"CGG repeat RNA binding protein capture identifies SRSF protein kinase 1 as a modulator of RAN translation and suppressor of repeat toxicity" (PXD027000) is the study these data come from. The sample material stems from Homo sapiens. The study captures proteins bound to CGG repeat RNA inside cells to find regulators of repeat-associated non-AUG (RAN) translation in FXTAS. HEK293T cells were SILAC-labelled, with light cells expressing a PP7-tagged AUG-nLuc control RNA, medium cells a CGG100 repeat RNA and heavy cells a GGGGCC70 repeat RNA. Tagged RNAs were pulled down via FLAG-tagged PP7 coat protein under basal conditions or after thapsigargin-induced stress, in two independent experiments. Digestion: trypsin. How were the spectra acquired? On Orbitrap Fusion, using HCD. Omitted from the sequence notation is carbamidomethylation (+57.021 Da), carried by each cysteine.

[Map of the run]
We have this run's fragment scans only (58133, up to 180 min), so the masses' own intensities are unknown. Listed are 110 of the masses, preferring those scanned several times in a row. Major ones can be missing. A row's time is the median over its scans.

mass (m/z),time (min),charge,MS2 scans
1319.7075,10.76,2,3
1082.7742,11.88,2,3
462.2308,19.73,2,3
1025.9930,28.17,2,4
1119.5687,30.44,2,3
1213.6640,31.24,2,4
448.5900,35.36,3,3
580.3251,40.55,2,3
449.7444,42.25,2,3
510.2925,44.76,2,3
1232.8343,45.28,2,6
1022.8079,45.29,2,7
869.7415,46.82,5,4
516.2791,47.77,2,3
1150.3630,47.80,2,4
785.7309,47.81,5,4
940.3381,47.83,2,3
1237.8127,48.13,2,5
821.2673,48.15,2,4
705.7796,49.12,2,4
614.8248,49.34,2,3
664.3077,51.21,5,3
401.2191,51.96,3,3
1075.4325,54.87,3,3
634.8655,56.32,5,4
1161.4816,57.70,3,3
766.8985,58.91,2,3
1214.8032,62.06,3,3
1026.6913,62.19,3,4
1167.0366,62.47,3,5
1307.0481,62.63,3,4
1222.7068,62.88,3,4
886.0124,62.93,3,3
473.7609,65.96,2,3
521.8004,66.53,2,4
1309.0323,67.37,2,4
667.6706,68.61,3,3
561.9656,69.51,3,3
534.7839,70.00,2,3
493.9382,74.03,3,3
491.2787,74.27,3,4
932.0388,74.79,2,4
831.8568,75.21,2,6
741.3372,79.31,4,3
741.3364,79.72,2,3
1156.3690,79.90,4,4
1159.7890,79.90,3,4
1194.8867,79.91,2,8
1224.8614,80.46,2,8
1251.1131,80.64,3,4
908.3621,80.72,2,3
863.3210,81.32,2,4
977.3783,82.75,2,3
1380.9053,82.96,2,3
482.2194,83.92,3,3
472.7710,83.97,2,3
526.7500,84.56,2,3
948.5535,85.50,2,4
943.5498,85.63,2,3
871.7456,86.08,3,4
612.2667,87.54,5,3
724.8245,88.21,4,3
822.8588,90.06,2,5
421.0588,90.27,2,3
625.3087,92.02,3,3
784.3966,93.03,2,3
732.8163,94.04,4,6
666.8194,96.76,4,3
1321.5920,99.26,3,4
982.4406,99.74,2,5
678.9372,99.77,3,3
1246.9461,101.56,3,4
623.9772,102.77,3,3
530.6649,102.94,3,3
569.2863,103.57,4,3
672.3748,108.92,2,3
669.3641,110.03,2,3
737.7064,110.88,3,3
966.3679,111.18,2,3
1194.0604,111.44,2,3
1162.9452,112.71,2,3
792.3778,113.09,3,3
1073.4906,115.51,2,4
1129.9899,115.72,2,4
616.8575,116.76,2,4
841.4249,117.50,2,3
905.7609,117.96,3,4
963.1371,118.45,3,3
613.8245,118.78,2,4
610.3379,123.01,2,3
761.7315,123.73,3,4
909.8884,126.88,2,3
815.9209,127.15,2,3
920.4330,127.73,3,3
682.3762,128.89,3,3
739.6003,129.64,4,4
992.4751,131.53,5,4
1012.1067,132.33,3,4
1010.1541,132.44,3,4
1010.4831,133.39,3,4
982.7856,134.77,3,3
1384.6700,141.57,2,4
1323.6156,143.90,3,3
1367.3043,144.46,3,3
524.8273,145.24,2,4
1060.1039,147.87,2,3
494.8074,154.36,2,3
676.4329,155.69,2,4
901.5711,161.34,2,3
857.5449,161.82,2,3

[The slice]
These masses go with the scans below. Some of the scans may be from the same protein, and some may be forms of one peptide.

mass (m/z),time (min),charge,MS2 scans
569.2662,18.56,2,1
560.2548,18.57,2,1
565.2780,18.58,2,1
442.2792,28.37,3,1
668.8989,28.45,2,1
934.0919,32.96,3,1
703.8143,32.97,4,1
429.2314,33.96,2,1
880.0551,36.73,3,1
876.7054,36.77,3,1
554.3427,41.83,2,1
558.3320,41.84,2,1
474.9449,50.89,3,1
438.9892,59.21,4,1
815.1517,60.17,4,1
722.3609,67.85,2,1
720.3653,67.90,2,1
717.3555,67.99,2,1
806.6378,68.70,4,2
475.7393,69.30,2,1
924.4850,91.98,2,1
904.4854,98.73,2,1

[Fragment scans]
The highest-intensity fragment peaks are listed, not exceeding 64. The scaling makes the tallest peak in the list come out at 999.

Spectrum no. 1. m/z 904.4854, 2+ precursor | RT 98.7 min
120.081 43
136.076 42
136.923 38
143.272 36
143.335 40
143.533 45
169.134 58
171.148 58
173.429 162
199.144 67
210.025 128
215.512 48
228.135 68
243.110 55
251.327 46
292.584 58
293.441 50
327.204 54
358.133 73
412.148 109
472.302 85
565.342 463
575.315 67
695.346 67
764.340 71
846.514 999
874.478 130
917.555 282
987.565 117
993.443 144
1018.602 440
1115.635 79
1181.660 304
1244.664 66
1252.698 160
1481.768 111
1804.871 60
Possible identities:
- VVQNDAYTAPALPSSIR[Label:13C(6)] | firm
From: Polymerase delta-interacting protein 3 (POLDIP3, Q9BY77)
Assigned peaks:
846.514 → y8
565.342 → y5
1018.602 → y10
1181.660 → y11
917.555 → y9
1252.698 → y12
1481.768 → y14
358.133 → internal-QND
228.135 → internal-VQ
199.144 → b2
171.148 → a2
243.110 → internal-QN
327.204 → b3
136.076 → Y immonium

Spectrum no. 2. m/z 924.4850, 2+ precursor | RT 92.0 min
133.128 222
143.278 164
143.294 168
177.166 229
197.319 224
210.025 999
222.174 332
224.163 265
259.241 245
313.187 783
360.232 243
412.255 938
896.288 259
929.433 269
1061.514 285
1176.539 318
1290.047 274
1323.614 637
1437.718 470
Possible identities:
- LAQVIFDK[Label:2H(4)]NDSDFEAK[Label:2H(4)] | good
From: Ubiquitin-associated protein 2 (UBAP2, Q5T6F2)
Assigned peaks:
412.255 → b4
313.187 → b3
1323.614 → y11
222.174 → y2
1176.539 → y10
1061.514 → y9
929.433 → y8
133.128 → y1-H2O

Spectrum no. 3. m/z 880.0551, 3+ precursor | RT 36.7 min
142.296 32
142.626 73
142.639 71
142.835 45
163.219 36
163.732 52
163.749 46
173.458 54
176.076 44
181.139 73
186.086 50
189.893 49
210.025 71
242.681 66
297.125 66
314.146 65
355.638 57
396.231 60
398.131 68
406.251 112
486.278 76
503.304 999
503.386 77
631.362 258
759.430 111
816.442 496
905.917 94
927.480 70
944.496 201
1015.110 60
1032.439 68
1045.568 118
Possible identities:
- EDGNEEDK[Label:2H(4)]ENQGDETQGQQPPQR[Label:13C(6)] | good
From: Y-box-binding protein 1 (YBX1, P67809)
Assigned peaks:
503.304 → y4
816.442 → y7
631.362 → y5
944.496 → y8
406.251 → y3
486.278 → y4-NH3
181.139 → y1
927.480 → y8-NH3
398.131 → b4-H2O
314.146 → internal-QGQ
186.086 → internal-QG

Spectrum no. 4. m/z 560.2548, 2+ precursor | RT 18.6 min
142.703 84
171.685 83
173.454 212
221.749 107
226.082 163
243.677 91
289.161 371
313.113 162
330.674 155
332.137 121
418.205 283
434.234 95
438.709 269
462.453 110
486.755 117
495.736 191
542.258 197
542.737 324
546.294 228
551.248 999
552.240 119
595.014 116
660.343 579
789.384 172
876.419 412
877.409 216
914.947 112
Possible identities:
- ENSENKENR | firm
From: Ubiquitin-associated protein 2 (UBAP2, Q5T6F2)
Assigned peaks:
551.248 → precursor-H2O++
660.343 → y5
876.419 → y7
289.161 → y2
418.205 → y3
438.709 → y7++
546.294 → y4
495.736 → y8++
789.384 → y6
226.082 → b2-H2O
313.113 → b3-H2O
330.674 → y5++

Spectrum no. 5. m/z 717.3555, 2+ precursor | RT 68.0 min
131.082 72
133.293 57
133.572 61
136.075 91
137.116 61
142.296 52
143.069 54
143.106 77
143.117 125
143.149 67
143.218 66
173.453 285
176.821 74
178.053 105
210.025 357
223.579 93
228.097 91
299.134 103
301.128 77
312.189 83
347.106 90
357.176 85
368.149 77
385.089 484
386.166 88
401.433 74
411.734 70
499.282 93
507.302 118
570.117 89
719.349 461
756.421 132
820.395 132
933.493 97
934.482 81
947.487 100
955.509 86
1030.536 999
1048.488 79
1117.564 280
Possible identities:
- SASASPLTPCSVTR | good
From: MAP7 domain-containing protein 1 (MAP7D1, Q3KQU3)
Assigned peaks:
1030.536 → y9
719.349 → y6
1117.564 → y10
820.395 → y7
299.134 → b4-H2O
933.493 → y8
228.097 → b3-H2O
386.166 → b5-H2O
312.189 → internal-PLT
131.082 → a2

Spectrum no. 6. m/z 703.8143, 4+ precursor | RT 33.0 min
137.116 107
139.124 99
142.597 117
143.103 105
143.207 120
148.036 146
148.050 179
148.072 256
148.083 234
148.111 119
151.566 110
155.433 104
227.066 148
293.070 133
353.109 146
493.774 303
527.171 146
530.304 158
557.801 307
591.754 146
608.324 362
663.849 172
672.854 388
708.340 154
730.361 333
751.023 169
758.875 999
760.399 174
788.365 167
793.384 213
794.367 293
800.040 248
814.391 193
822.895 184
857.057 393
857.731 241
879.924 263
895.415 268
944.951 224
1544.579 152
Possible identities:
- EDGNEEDK[Label:13C(6)15N(2)]ENQGDETQGQQPPQR[Label:13C(6)15N(4)]R[Label:13C(6)15N(4)] | good
From: Y-box-binding protein 1 (YBX1, P67809)
Assigned peaks:
758.875 → y13++
672.854 → y11++
608.324 → y10++
730.361 → y12++
557.801 → y9++
493.774 → y8++
879.924 → y15++
814.391 → y14-NH3++
822.895 → y14++
663.849 → y11-H2O++
227.066 → b2-H2O
527.171 → b5-H2O

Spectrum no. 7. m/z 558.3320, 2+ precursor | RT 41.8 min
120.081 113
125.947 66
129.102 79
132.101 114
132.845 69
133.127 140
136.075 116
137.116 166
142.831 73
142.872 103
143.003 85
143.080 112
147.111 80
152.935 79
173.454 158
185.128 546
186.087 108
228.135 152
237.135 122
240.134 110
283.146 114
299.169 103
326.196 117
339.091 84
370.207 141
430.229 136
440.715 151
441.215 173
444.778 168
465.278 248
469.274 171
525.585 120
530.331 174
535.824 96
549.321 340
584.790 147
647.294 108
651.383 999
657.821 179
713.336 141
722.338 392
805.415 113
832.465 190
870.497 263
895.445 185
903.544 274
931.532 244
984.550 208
Possible identities:
- LNAR[Label:13C(6)15N(4)]PGVGGVR[Label:13C(6)15N(4)] | good
From: Polymerase delta-interacting protein 3 (POLDIP3, Q9BY77)
Assigned peaks:
651.383 → y7
185.128 → y1
549.321 → precursor-H2O++
903.544 → a10
465.278 → b4
931.532 → b10
832.465 → b9
228.135 → b2
326.196 → y7++
299.169 → b3

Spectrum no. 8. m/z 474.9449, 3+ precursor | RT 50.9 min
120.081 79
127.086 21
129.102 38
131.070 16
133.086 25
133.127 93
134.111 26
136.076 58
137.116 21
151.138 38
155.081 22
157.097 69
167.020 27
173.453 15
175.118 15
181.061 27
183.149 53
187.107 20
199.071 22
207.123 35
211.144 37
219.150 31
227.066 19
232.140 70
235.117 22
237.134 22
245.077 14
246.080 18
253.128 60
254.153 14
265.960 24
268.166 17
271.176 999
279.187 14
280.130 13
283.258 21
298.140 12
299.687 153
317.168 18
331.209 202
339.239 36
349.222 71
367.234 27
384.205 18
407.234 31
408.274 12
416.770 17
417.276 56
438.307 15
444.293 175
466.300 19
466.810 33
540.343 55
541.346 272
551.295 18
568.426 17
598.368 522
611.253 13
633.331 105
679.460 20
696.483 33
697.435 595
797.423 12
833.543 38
Possible identities:
- EDVFVHQTAIK[Label:2H(4)]K[Label:2H(4)] | good
From: Y-box-binding protein 1 (YBX1, P67809) (or a close relative)
Assigned peaks:
133.127 → y1-H2O
120.081 → F immonium
417.276 → y7++
540.343 → y9++
833.543 → y7
151.138 → y1
466.810 → y8++
696.483 → y6
134.111 → y1-NH3
283.258 → y2
679.460 → y6-NH3
227.066 → b2-H2O
568.426 → y5
245.077 → b2
408.274 → y7-H2O++

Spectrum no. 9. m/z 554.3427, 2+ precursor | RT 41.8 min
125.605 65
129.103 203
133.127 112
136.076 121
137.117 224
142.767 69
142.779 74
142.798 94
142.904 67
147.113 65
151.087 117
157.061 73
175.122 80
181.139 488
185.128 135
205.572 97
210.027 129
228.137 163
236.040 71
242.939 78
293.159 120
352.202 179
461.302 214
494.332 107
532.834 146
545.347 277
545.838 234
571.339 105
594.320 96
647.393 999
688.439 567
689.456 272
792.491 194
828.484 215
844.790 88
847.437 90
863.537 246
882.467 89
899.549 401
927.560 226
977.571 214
Possible identities:
- LNAR[Label:13C(6)]PGVGGVR[Label:13C(6)] | tentative
From: Polymerase delta-interacting protein 3 (POLDIP3, Q9BY77), if the peptide is right
Assigned peaks:
647.393 → y7
181.139 → y1
545.347 → precursor-H2O++
863.537 → y9-NH3
545.838 → precursor-NH3++
927.560 → b10
828.484 → b9
461.302 → b4
977.571 → y10-NH3
792.491 → y8-NH3
228.137 → b2

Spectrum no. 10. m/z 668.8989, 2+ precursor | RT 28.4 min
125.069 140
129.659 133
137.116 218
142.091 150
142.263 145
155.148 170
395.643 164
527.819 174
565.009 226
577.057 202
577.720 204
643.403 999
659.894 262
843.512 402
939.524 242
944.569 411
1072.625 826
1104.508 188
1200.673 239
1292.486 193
Possible identities:
- K[Label:13C(6)15N(2)]QQTTVPQK[Label:13C(6)15N(2)]PR[Label:13C(6)15N(4)] | firm
From: Polymerase delta-interacting protein 3 (POLDIP3, Q9BY77)
Assigned peaks:
643.403 → y5
1072.625 → y9
944.569 → y8
843.512 → y7
659.894 → precursor-H2O++
1200.673 → y10
527.819 → y9-H2O++

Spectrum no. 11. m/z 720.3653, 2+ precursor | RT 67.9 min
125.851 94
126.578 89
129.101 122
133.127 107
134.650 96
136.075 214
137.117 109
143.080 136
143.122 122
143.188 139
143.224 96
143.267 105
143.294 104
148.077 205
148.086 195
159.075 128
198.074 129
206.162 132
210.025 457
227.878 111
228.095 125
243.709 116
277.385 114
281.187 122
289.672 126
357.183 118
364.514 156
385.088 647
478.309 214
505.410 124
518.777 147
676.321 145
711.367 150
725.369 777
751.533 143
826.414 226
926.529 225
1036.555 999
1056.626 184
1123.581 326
Against scan 5, the neutral mass is about 6.02 Da heavier. Moved by the same mass: that scan's y6 to 725.369, y7 to 826.414, y9 to 1036.555, y10 to 1123.581.
Possible identities:
- SASASPLTPCSVTR[Label:13C(6)] | fair
From: MAP7 domain-containing protein 1 (MAP7D1, Q3KQU3), if the peptide is right
Assigned peaks:
1036.555 → y9
725.369 → y6
1123.581 → y10
826.414 → y7
711.367 → precursor-H2O++
518.777 → y9++
159.075 → b2
228.095 → b3-H2O

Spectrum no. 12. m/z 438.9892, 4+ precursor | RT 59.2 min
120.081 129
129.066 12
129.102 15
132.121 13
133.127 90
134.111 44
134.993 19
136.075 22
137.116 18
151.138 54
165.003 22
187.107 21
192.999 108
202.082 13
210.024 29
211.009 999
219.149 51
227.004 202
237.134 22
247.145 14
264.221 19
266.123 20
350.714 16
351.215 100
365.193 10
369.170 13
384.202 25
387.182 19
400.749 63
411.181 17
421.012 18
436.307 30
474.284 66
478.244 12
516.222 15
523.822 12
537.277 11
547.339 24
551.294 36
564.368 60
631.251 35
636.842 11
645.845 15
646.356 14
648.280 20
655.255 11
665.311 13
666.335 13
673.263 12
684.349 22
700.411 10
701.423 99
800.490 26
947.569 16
Possible identities:
- NDTK[Label:2H(4)]EDVFVHQTAIK[Label:2H(4)] | firm
From: Y-box-binding protein 1 (YBX1, P67809) (or a close relative)
Assigned peaks:
120.081 → F immonium
351.215 → y6++
701.423 → y6
133.127 → y1-H2O
474.284 → y8++
400.749 → y7++
564.368 → y5
151.138 → y1
134.111 → y1-NH3
436.307 → y4
800.490 → y7
384.202 → internal-FVH
547.339 → y5-NH3
264.221 → y2
947.569 → y8
645.845 → y11++
202.082 → a2
478.244 → internal-DTK[Label:2H(4)]E
523.822 → y9++
636.842 → y11-H2O++
365.193 → internal-VHQ

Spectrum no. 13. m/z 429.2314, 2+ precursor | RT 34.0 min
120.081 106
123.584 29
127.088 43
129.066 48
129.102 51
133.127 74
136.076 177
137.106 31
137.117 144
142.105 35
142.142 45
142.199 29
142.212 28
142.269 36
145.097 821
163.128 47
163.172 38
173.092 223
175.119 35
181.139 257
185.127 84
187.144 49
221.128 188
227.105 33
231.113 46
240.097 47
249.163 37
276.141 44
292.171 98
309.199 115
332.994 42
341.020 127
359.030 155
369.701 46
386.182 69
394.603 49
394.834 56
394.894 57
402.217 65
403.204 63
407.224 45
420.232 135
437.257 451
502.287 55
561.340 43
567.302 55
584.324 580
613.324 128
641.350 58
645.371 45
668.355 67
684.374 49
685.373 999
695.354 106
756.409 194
Possible identities:
- TATFQQR[Label:13C(6)] | firm
From: Polymerase delta-interacting protein 3 (POLDIP3, Q9BY77)
Assigned peaks:
685.373 → y5
145.097 → a2
584.324 → y4
437.257 → y3
181.139 → y1
173.092 → b2
756.409 → y6
420.232 → precursor-H2O++
309.199 → y2
120.081 → F immonium
292.171 → y2-NH3
567.302 → y4-NH3
163.128 → y1-H2O
369.701 → y6-H2O++

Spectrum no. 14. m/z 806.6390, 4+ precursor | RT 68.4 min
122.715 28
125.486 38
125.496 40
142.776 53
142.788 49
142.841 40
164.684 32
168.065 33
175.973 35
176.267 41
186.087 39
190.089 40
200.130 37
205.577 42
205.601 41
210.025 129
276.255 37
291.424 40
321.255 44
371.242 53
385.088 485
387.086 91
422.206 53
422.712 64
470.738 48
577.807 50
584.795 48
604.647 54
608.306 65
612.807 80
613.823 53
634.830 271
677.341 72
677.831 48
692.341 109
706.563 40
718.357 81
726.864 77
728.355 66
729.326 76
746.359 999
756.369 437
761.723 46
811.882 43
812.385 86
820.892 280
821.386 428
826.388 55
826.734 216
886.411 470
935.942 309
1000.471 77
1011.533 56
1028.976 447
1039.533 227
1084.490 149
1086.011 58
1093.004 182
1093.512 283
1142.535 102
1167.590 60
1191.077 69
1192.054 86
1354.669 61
Possible identities:
- RPQYSNPPVQGEVMEGADNQGAGEQGRPVR | firm
From: Y-box-binding protein 1 (YBX1, P67809)
Assigned peaks:
746.359 → b6
886.411 → y17++
1028.976 → y20++
756.369 → y15++
821.386 → y16++ 13C
935.942 → y18++
1093.512 → y21++ 13C
820.892 → y16++
634.830 → y12++
1039.533 → b9
826.734 → y24+++
1093.004 → y21++
1084.490 → y21-NH3++
692.341 → y13++
1142.535 → y22++
812.385 → y16-NH3++
1192.054 → b23++
718.357 → b13-NH3++
612.807 → b11++
726.864 → b13++
1000.471 → y19++
729.326 → b6-NH3
677.341 → b12++
1191.077 → y23++
728.355 → b6-H2O
608.306 → internal-PPVQGE
1167.590 → b10
1011.533 → a9
826.388 → b7-NH3
371.242 → y3
422.206 → b7++
577.807 → y11++
470.738 → b8++
811.882 → y16-H2O++
186.087 → internal-QG

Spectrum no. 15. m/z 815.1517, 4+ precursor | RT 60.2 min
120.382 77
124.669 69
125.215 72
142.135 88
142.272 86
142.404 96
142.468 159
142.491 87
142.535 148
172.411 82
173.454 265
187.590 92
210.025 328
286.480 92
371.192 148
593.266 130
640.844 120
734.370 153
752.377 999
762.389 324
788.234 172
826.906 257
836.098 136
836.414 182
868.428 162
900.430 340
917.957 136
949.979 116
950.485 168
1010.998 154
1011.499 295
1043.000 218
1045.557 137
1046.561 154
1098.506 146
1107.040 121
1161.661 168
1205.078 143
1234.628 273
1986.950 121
Possible identities:
- R[Label:13C(6)]PQYSNPPVQGEVM[Oxidation]EGADNQGAGEQGR[Label:13C(6)]PVR[Label:13C(6)] | good
From: Y-box-binding protein 1 (YBX1, P67809)
Assigned peaks:
752.377 → b6
900.430 → y17++
762.389 → y15++
1011.499 → y20-CH4SO++ 13C
826.906 → y16++
1043.000 → y20++
950.485 → y18++ 13C
868.428 → y17-CH4SO++
1046.561 → b9 13C
1010.998 → y20-CH4SO++
734.370 → b6-H2O
1098.506 → y21-NH3++
1205.078 → y23++
1045.557 → b9
1107.040 → y21++
640.844 → y12++
949.979 → y18++

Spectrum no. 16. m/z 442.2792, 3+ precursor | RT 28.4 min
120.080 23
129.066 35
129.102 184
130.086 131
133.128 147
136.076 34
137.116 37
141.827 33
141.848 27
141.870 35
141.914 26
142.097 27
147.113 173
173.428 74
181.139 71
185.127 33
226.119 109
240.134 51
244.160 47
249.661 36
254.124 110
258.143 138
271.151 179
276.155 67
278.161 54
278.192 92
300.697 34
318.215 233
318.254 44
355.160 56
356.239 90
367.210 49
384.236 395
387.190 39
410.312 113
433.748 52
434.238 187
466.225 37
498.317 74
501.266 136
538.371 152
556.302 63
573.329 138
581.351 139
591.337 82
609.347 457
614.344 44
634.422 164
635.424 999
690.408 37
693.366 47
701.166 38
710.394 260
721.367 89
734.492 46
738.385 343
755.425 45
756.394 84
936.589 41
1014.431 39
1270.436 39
Possible identities:
- K[Label:2H(4)]QQTTVPQK[Label:2H(4)]PR[Label:13C(6)] | firm
From: Polymerase delta-interacting protein 3 (POLDIP3, Q9BY77)
Assigned peaks:
635.424 → y5
318.215 → y5++
538.371 → y4
573.329 → b5-H2O
410.312 → y3
278.192 → y2
591.337 → b5
181.139 → y1
244.160 → b2-NH3
734.492 → y6
936.589 → y8
690.408 → b6

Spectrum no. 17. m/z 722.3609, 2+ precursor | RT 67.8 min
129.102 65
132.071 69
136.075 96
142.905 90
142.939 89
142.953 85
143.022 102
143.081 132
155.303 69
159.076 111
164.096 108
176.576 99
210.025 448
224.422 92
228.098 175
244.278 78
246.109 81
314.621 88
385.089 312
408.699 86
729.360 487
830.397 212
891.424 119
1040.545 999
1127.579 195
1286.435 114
Compared with scan 5, the neutral mass is about 10.01 Da heavier. Moved by the same mass: scan 5's y6 to 729.360, y9 to 1040.545, y10 to 1127.579.
Possible identities:
- SASASPLTPCSVTR[Label:13C(6)15N(4)] | good
From: MAP7 domain-containing protein 1 (MAP7D1, Q3KQU3)
Assigned peaks:
1040.545 → y9
729.360 → y6
1127.579 → y10
228.098 → b3-H2O
159.076 → b2
246.109 → b3

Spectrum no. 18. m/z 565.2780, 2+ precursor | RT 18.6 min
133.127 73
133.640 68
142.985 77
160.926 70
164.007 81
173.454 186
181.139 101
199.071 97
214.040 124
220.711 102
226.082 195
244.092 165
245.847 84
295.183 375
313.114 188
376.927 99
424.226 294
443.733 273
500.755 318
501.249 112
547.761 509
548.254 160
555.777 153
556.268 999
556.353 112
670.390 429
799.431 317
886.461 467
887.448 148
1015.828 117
Relative to scan 4, the neutral mass is about 10.05 Da heavier. Shifted by that mass, divided by the ion's charge: scan 4's y4 to 556.353, y5 to 670.390, y6 to 799.431, y7 to 886.461, y7++ to 443.733.
Possible identities:
- ENSENK[Label:2H(4)]ENR[Label:13C(6)] | firm
From: Ubiquitin-associated protein 2 (UBAP2, Q5T6F2)
Assigned peaks:
556.268 → precursor-H2O++
886.461 → y7
670.390 → y5
295.183 → y2
500.755 → y8++
799.431 → y6
424.226 → y3
443.733 → y7++
226.082 → b2-H2O
313.114 → b3-H2O
244.092 → b2
556.353 → y4
181.139 → y1

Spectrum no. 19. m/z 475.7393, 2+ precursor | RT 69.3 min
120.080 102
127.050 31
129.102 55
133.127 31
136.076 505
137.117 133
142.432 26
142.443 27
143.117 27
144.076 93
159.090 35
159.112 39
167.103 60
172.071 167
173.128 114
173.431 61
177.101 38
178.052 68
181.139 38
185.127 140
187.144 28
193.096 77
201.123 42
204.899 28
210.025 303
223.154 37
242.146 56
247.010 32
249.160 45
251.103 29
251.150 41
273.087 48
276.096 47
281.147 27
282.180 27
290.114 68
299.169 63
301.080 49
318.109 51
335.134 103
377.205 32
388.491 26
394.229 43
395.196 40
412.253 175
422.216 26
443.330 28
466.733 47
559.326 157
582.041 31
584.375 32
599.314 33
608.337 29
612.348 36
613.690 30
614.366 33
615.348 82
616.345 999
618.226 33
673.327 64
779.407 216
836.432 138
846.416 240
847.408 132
Possible identities:
- NGYGFINR[Label:13C(6)15N(4)] | firm
From: Y-box-binding protein 1 (YBX1, P67809) (or a close relative)
Assigned peaks:
616.345 → y5
136.076 → Y immonium
779.407 → y6
412.253 → y3
172.071 → b2
559.326 → y4
185.127 → y1
836.432 → y7
335.134 → b3
120.080 → F immonium
144.076 → a2
299.169 → y2
318.109 → b3-NH3
466.733 → precursor-H2O++
599.314 → y5-NH3

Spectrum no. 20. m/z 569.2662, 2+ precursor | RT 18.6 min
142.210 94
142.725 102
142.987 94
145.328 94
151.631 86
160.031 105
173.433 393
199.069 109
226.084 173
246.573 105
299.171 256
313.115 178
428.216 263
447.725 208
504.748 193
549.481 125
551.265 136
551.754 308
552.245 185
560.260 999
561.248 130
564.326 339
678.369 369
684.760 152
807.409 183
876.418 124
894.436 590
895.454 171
Relative to scan 4, the neutral mass is about 18.02 Da heavier. Moved by the same mass, divided by the ion's charge: scan 4's y4 to 564.326, y5 to 678.369, y6 to 807.409, y7 to 894.436, y7++ to 447.725.
Possible identities:
- ENSENK[Label:13C(6)15N(2)]ENR[Label:13C(6)15N(4)] | firm
From: Ubiquitin-associated protein 2 (UBAP2, Q5T6F2)
Assigned peaks:
560.260 → precursor-H2O++
894.436 → y7
678.369 → y5
564.326 → y4
428.216 → y3
299.171 → y2
447.725 → y7++
504.748 → y8++
807.409 → y6
313.115 → b3-H2O
226.084 → b2-H2O

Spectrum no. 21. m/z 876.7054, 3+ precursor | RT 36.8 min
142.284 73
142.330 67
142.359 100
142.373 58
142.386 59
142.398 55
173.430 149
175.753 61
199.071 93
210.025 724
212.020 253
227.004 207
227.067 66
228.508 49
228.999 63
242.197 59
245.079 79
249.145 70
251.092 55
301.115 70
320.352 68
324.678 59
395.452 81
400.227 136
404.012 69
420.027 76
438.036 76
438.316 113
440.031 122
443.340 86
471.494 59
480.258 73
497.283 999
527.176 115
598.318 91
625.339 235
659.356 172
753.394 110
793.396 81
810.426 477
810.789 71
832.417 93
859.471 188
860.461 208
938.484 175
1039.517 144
Possible identities:
- EDGNEEDKENQGDETQGQQPPQR | good
From: Y-box-binding protein 1 (YBX1, P67809)
Assigned peaks:
497.283 → y4
810.426 → y7
625.339 → y5
938.484 → y8
1039.517 → y9
400.227 → y3
527.176 → b5-H2O
753.394 → y6
793.396 → y7-NH3
245.079 → b2
480.258 → y4-NH3
249.145 → y4++
301.115 → internal-GNE
227.067 → b2-H2O

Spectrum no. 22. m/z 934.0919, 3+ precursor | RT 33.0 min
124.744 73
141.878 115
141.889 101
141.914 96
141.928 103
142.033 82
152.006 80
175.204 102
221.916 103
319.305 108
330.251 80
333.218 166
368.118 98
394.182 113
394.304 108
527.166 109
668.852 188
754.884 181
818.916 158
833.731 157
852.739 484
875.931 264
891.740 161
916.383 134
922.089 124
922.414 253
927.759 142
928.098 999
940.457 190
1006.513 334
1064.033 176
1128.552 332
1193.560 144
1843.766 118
Possible identities:
- EDGNEEDK[Label:2H(4)]ENQGDETQGQQPPQR[Label:13C(6)]R[Label:13C(6)] | good
From: Y-box-binding protein 1 (YBX1, P67809)
Assigned peaks:
928.098 → precursor-H2O+++
852.739 → y22+++
1006.513 → y17++
1128.552 → y19++
875.931 → y15++
940.457 → y16++
668.852 → y11++
754.884 → y13++
1064.033 → y18++
333.218 → y5++
818.916 → y14++
833.731 → y21+++
527.166 → b5-H2O

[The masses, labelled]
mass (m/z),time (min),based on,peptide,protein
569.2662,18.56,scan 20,ENSENK[Label:13C(6)15N(2)]ENR[Label:13C(6)15N(4)],UBAP2
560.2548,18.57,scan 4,ENSENKENR,UBAP2
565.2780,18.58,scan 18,ENSENK[Label:2H(4)]ENR[Label:13C(6)],UBAP2
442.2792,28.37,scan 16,K[Label:2H(4)]QQTTVPQK[Label:2H(4)]PR[Label:13C(6)],POLDIP3
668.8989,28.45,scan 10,K[Label:13C(6)15N(2)]QQTTVPQK[Label:13C(6)15N(2)]PR[Label:13C(6)15N(4)],POLDIP3
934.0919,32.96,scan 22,EDGNEEDK[Label:2H(4)]ENQGDETQGQQPPQR[Label:13C(6)]R[Label:13C(6)],YBX1
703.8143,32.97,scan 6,EDGNEEDK[Label:13C(6)15N(2)]ENQGDETQGQQPPQR[Label:13C(6)15N(4)]R[Label:13C(6)15N(4)],YBX1
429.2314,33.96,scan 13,TATFQQR[Label:13C(6)],POLDIP3
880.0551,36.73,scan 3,EDGNEEDK[Label:2H(4)]ENQGDETQGQQPPQR[Label:13C(6)],YBX1
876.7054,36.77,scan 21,EDGNEEDKENQGDETQGQQPPQR,YBX1
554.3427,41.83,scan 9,LNAR[Label:13C(6)]PGVGGVR[Label:13C(6)] (uncertain),"POLDIP3, if the peptide is right"
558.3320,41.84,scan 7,LNAR[Label:13C(6)15N(4)]PGVGGVR[Label:13C(6)15N(4)],POLDIP3
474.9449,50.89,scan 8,EDVFVHQTAIK[Label:2H(4)]K[Label:2H(4)],YBX1 (or a close relative)
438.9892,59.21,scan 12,NDTK[Label:2H(4)]EDVFVHQTAIK[Label:2H(4)],YBX1 (or a close relative)
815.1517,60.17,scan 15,R[Label:13C(6)]PQYSNPPVQGEVM[Oxidation]EGADNQGAGEQGR[Label:13C(6)]PVR[Label:13C(6)],YBX1
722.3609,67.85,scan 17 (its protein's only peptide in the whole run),SASASPLTPCSVTR[Label:13C(6)15N(4)],MAP7D1 (rests on one peptide)
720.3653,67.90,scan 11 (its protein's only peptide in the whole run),SASASPLTPCSVTR[Label:13C(6)] (uncertain),"MAP7D1, if the peptide is right (rests on one peptide)"
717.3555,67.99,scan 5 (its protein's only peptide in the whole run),SASASPLTPCSVTR,MAP7D1 (rests on one peptide)
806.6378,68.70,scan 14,RPQYSNPPVQGEVMEGADNQGAGEQGRPVR,YBX1
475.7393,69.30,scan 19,NGYGFINR[Label:13C(6)15N(4)],YBX1 (or a close relative)
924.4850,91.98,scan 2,LAQVIFDK[Label:2H(4)]NDSDFEAK[Label:2H(4)],UBAP2
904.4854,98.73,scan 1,VVQNDAYTAPALPSSIR[Label:13C(6)],POLDIP3

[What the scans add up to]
- Scans 1, 7, 10, 13 and 16: 4 peptides of Polymerase delta-interacting protein 3 (POLDIP3, Q9BY77). These scans cover residues 21-31, 47-53, 102-112 and 230-246 of its 421 residues. Scan 9 may belong here too.
- Scans 2, 4, 18 and 20: 2 peptides of Ubiquitin-associated protein 2 (UBAP2, Q5T6F2). These scans cover residues 41-56 and 112-120 of its 1119 residues.
- Scans 3, 6, 8, 12, 14, 15, 19, 21 and 22: 6 peptides of Y-box-binding protein 1 (YBX1, P67809). These scans cover residues 70-93, 205-234 and 257-280 of its 324 residues. 3 of the peptides could also come from a close relative.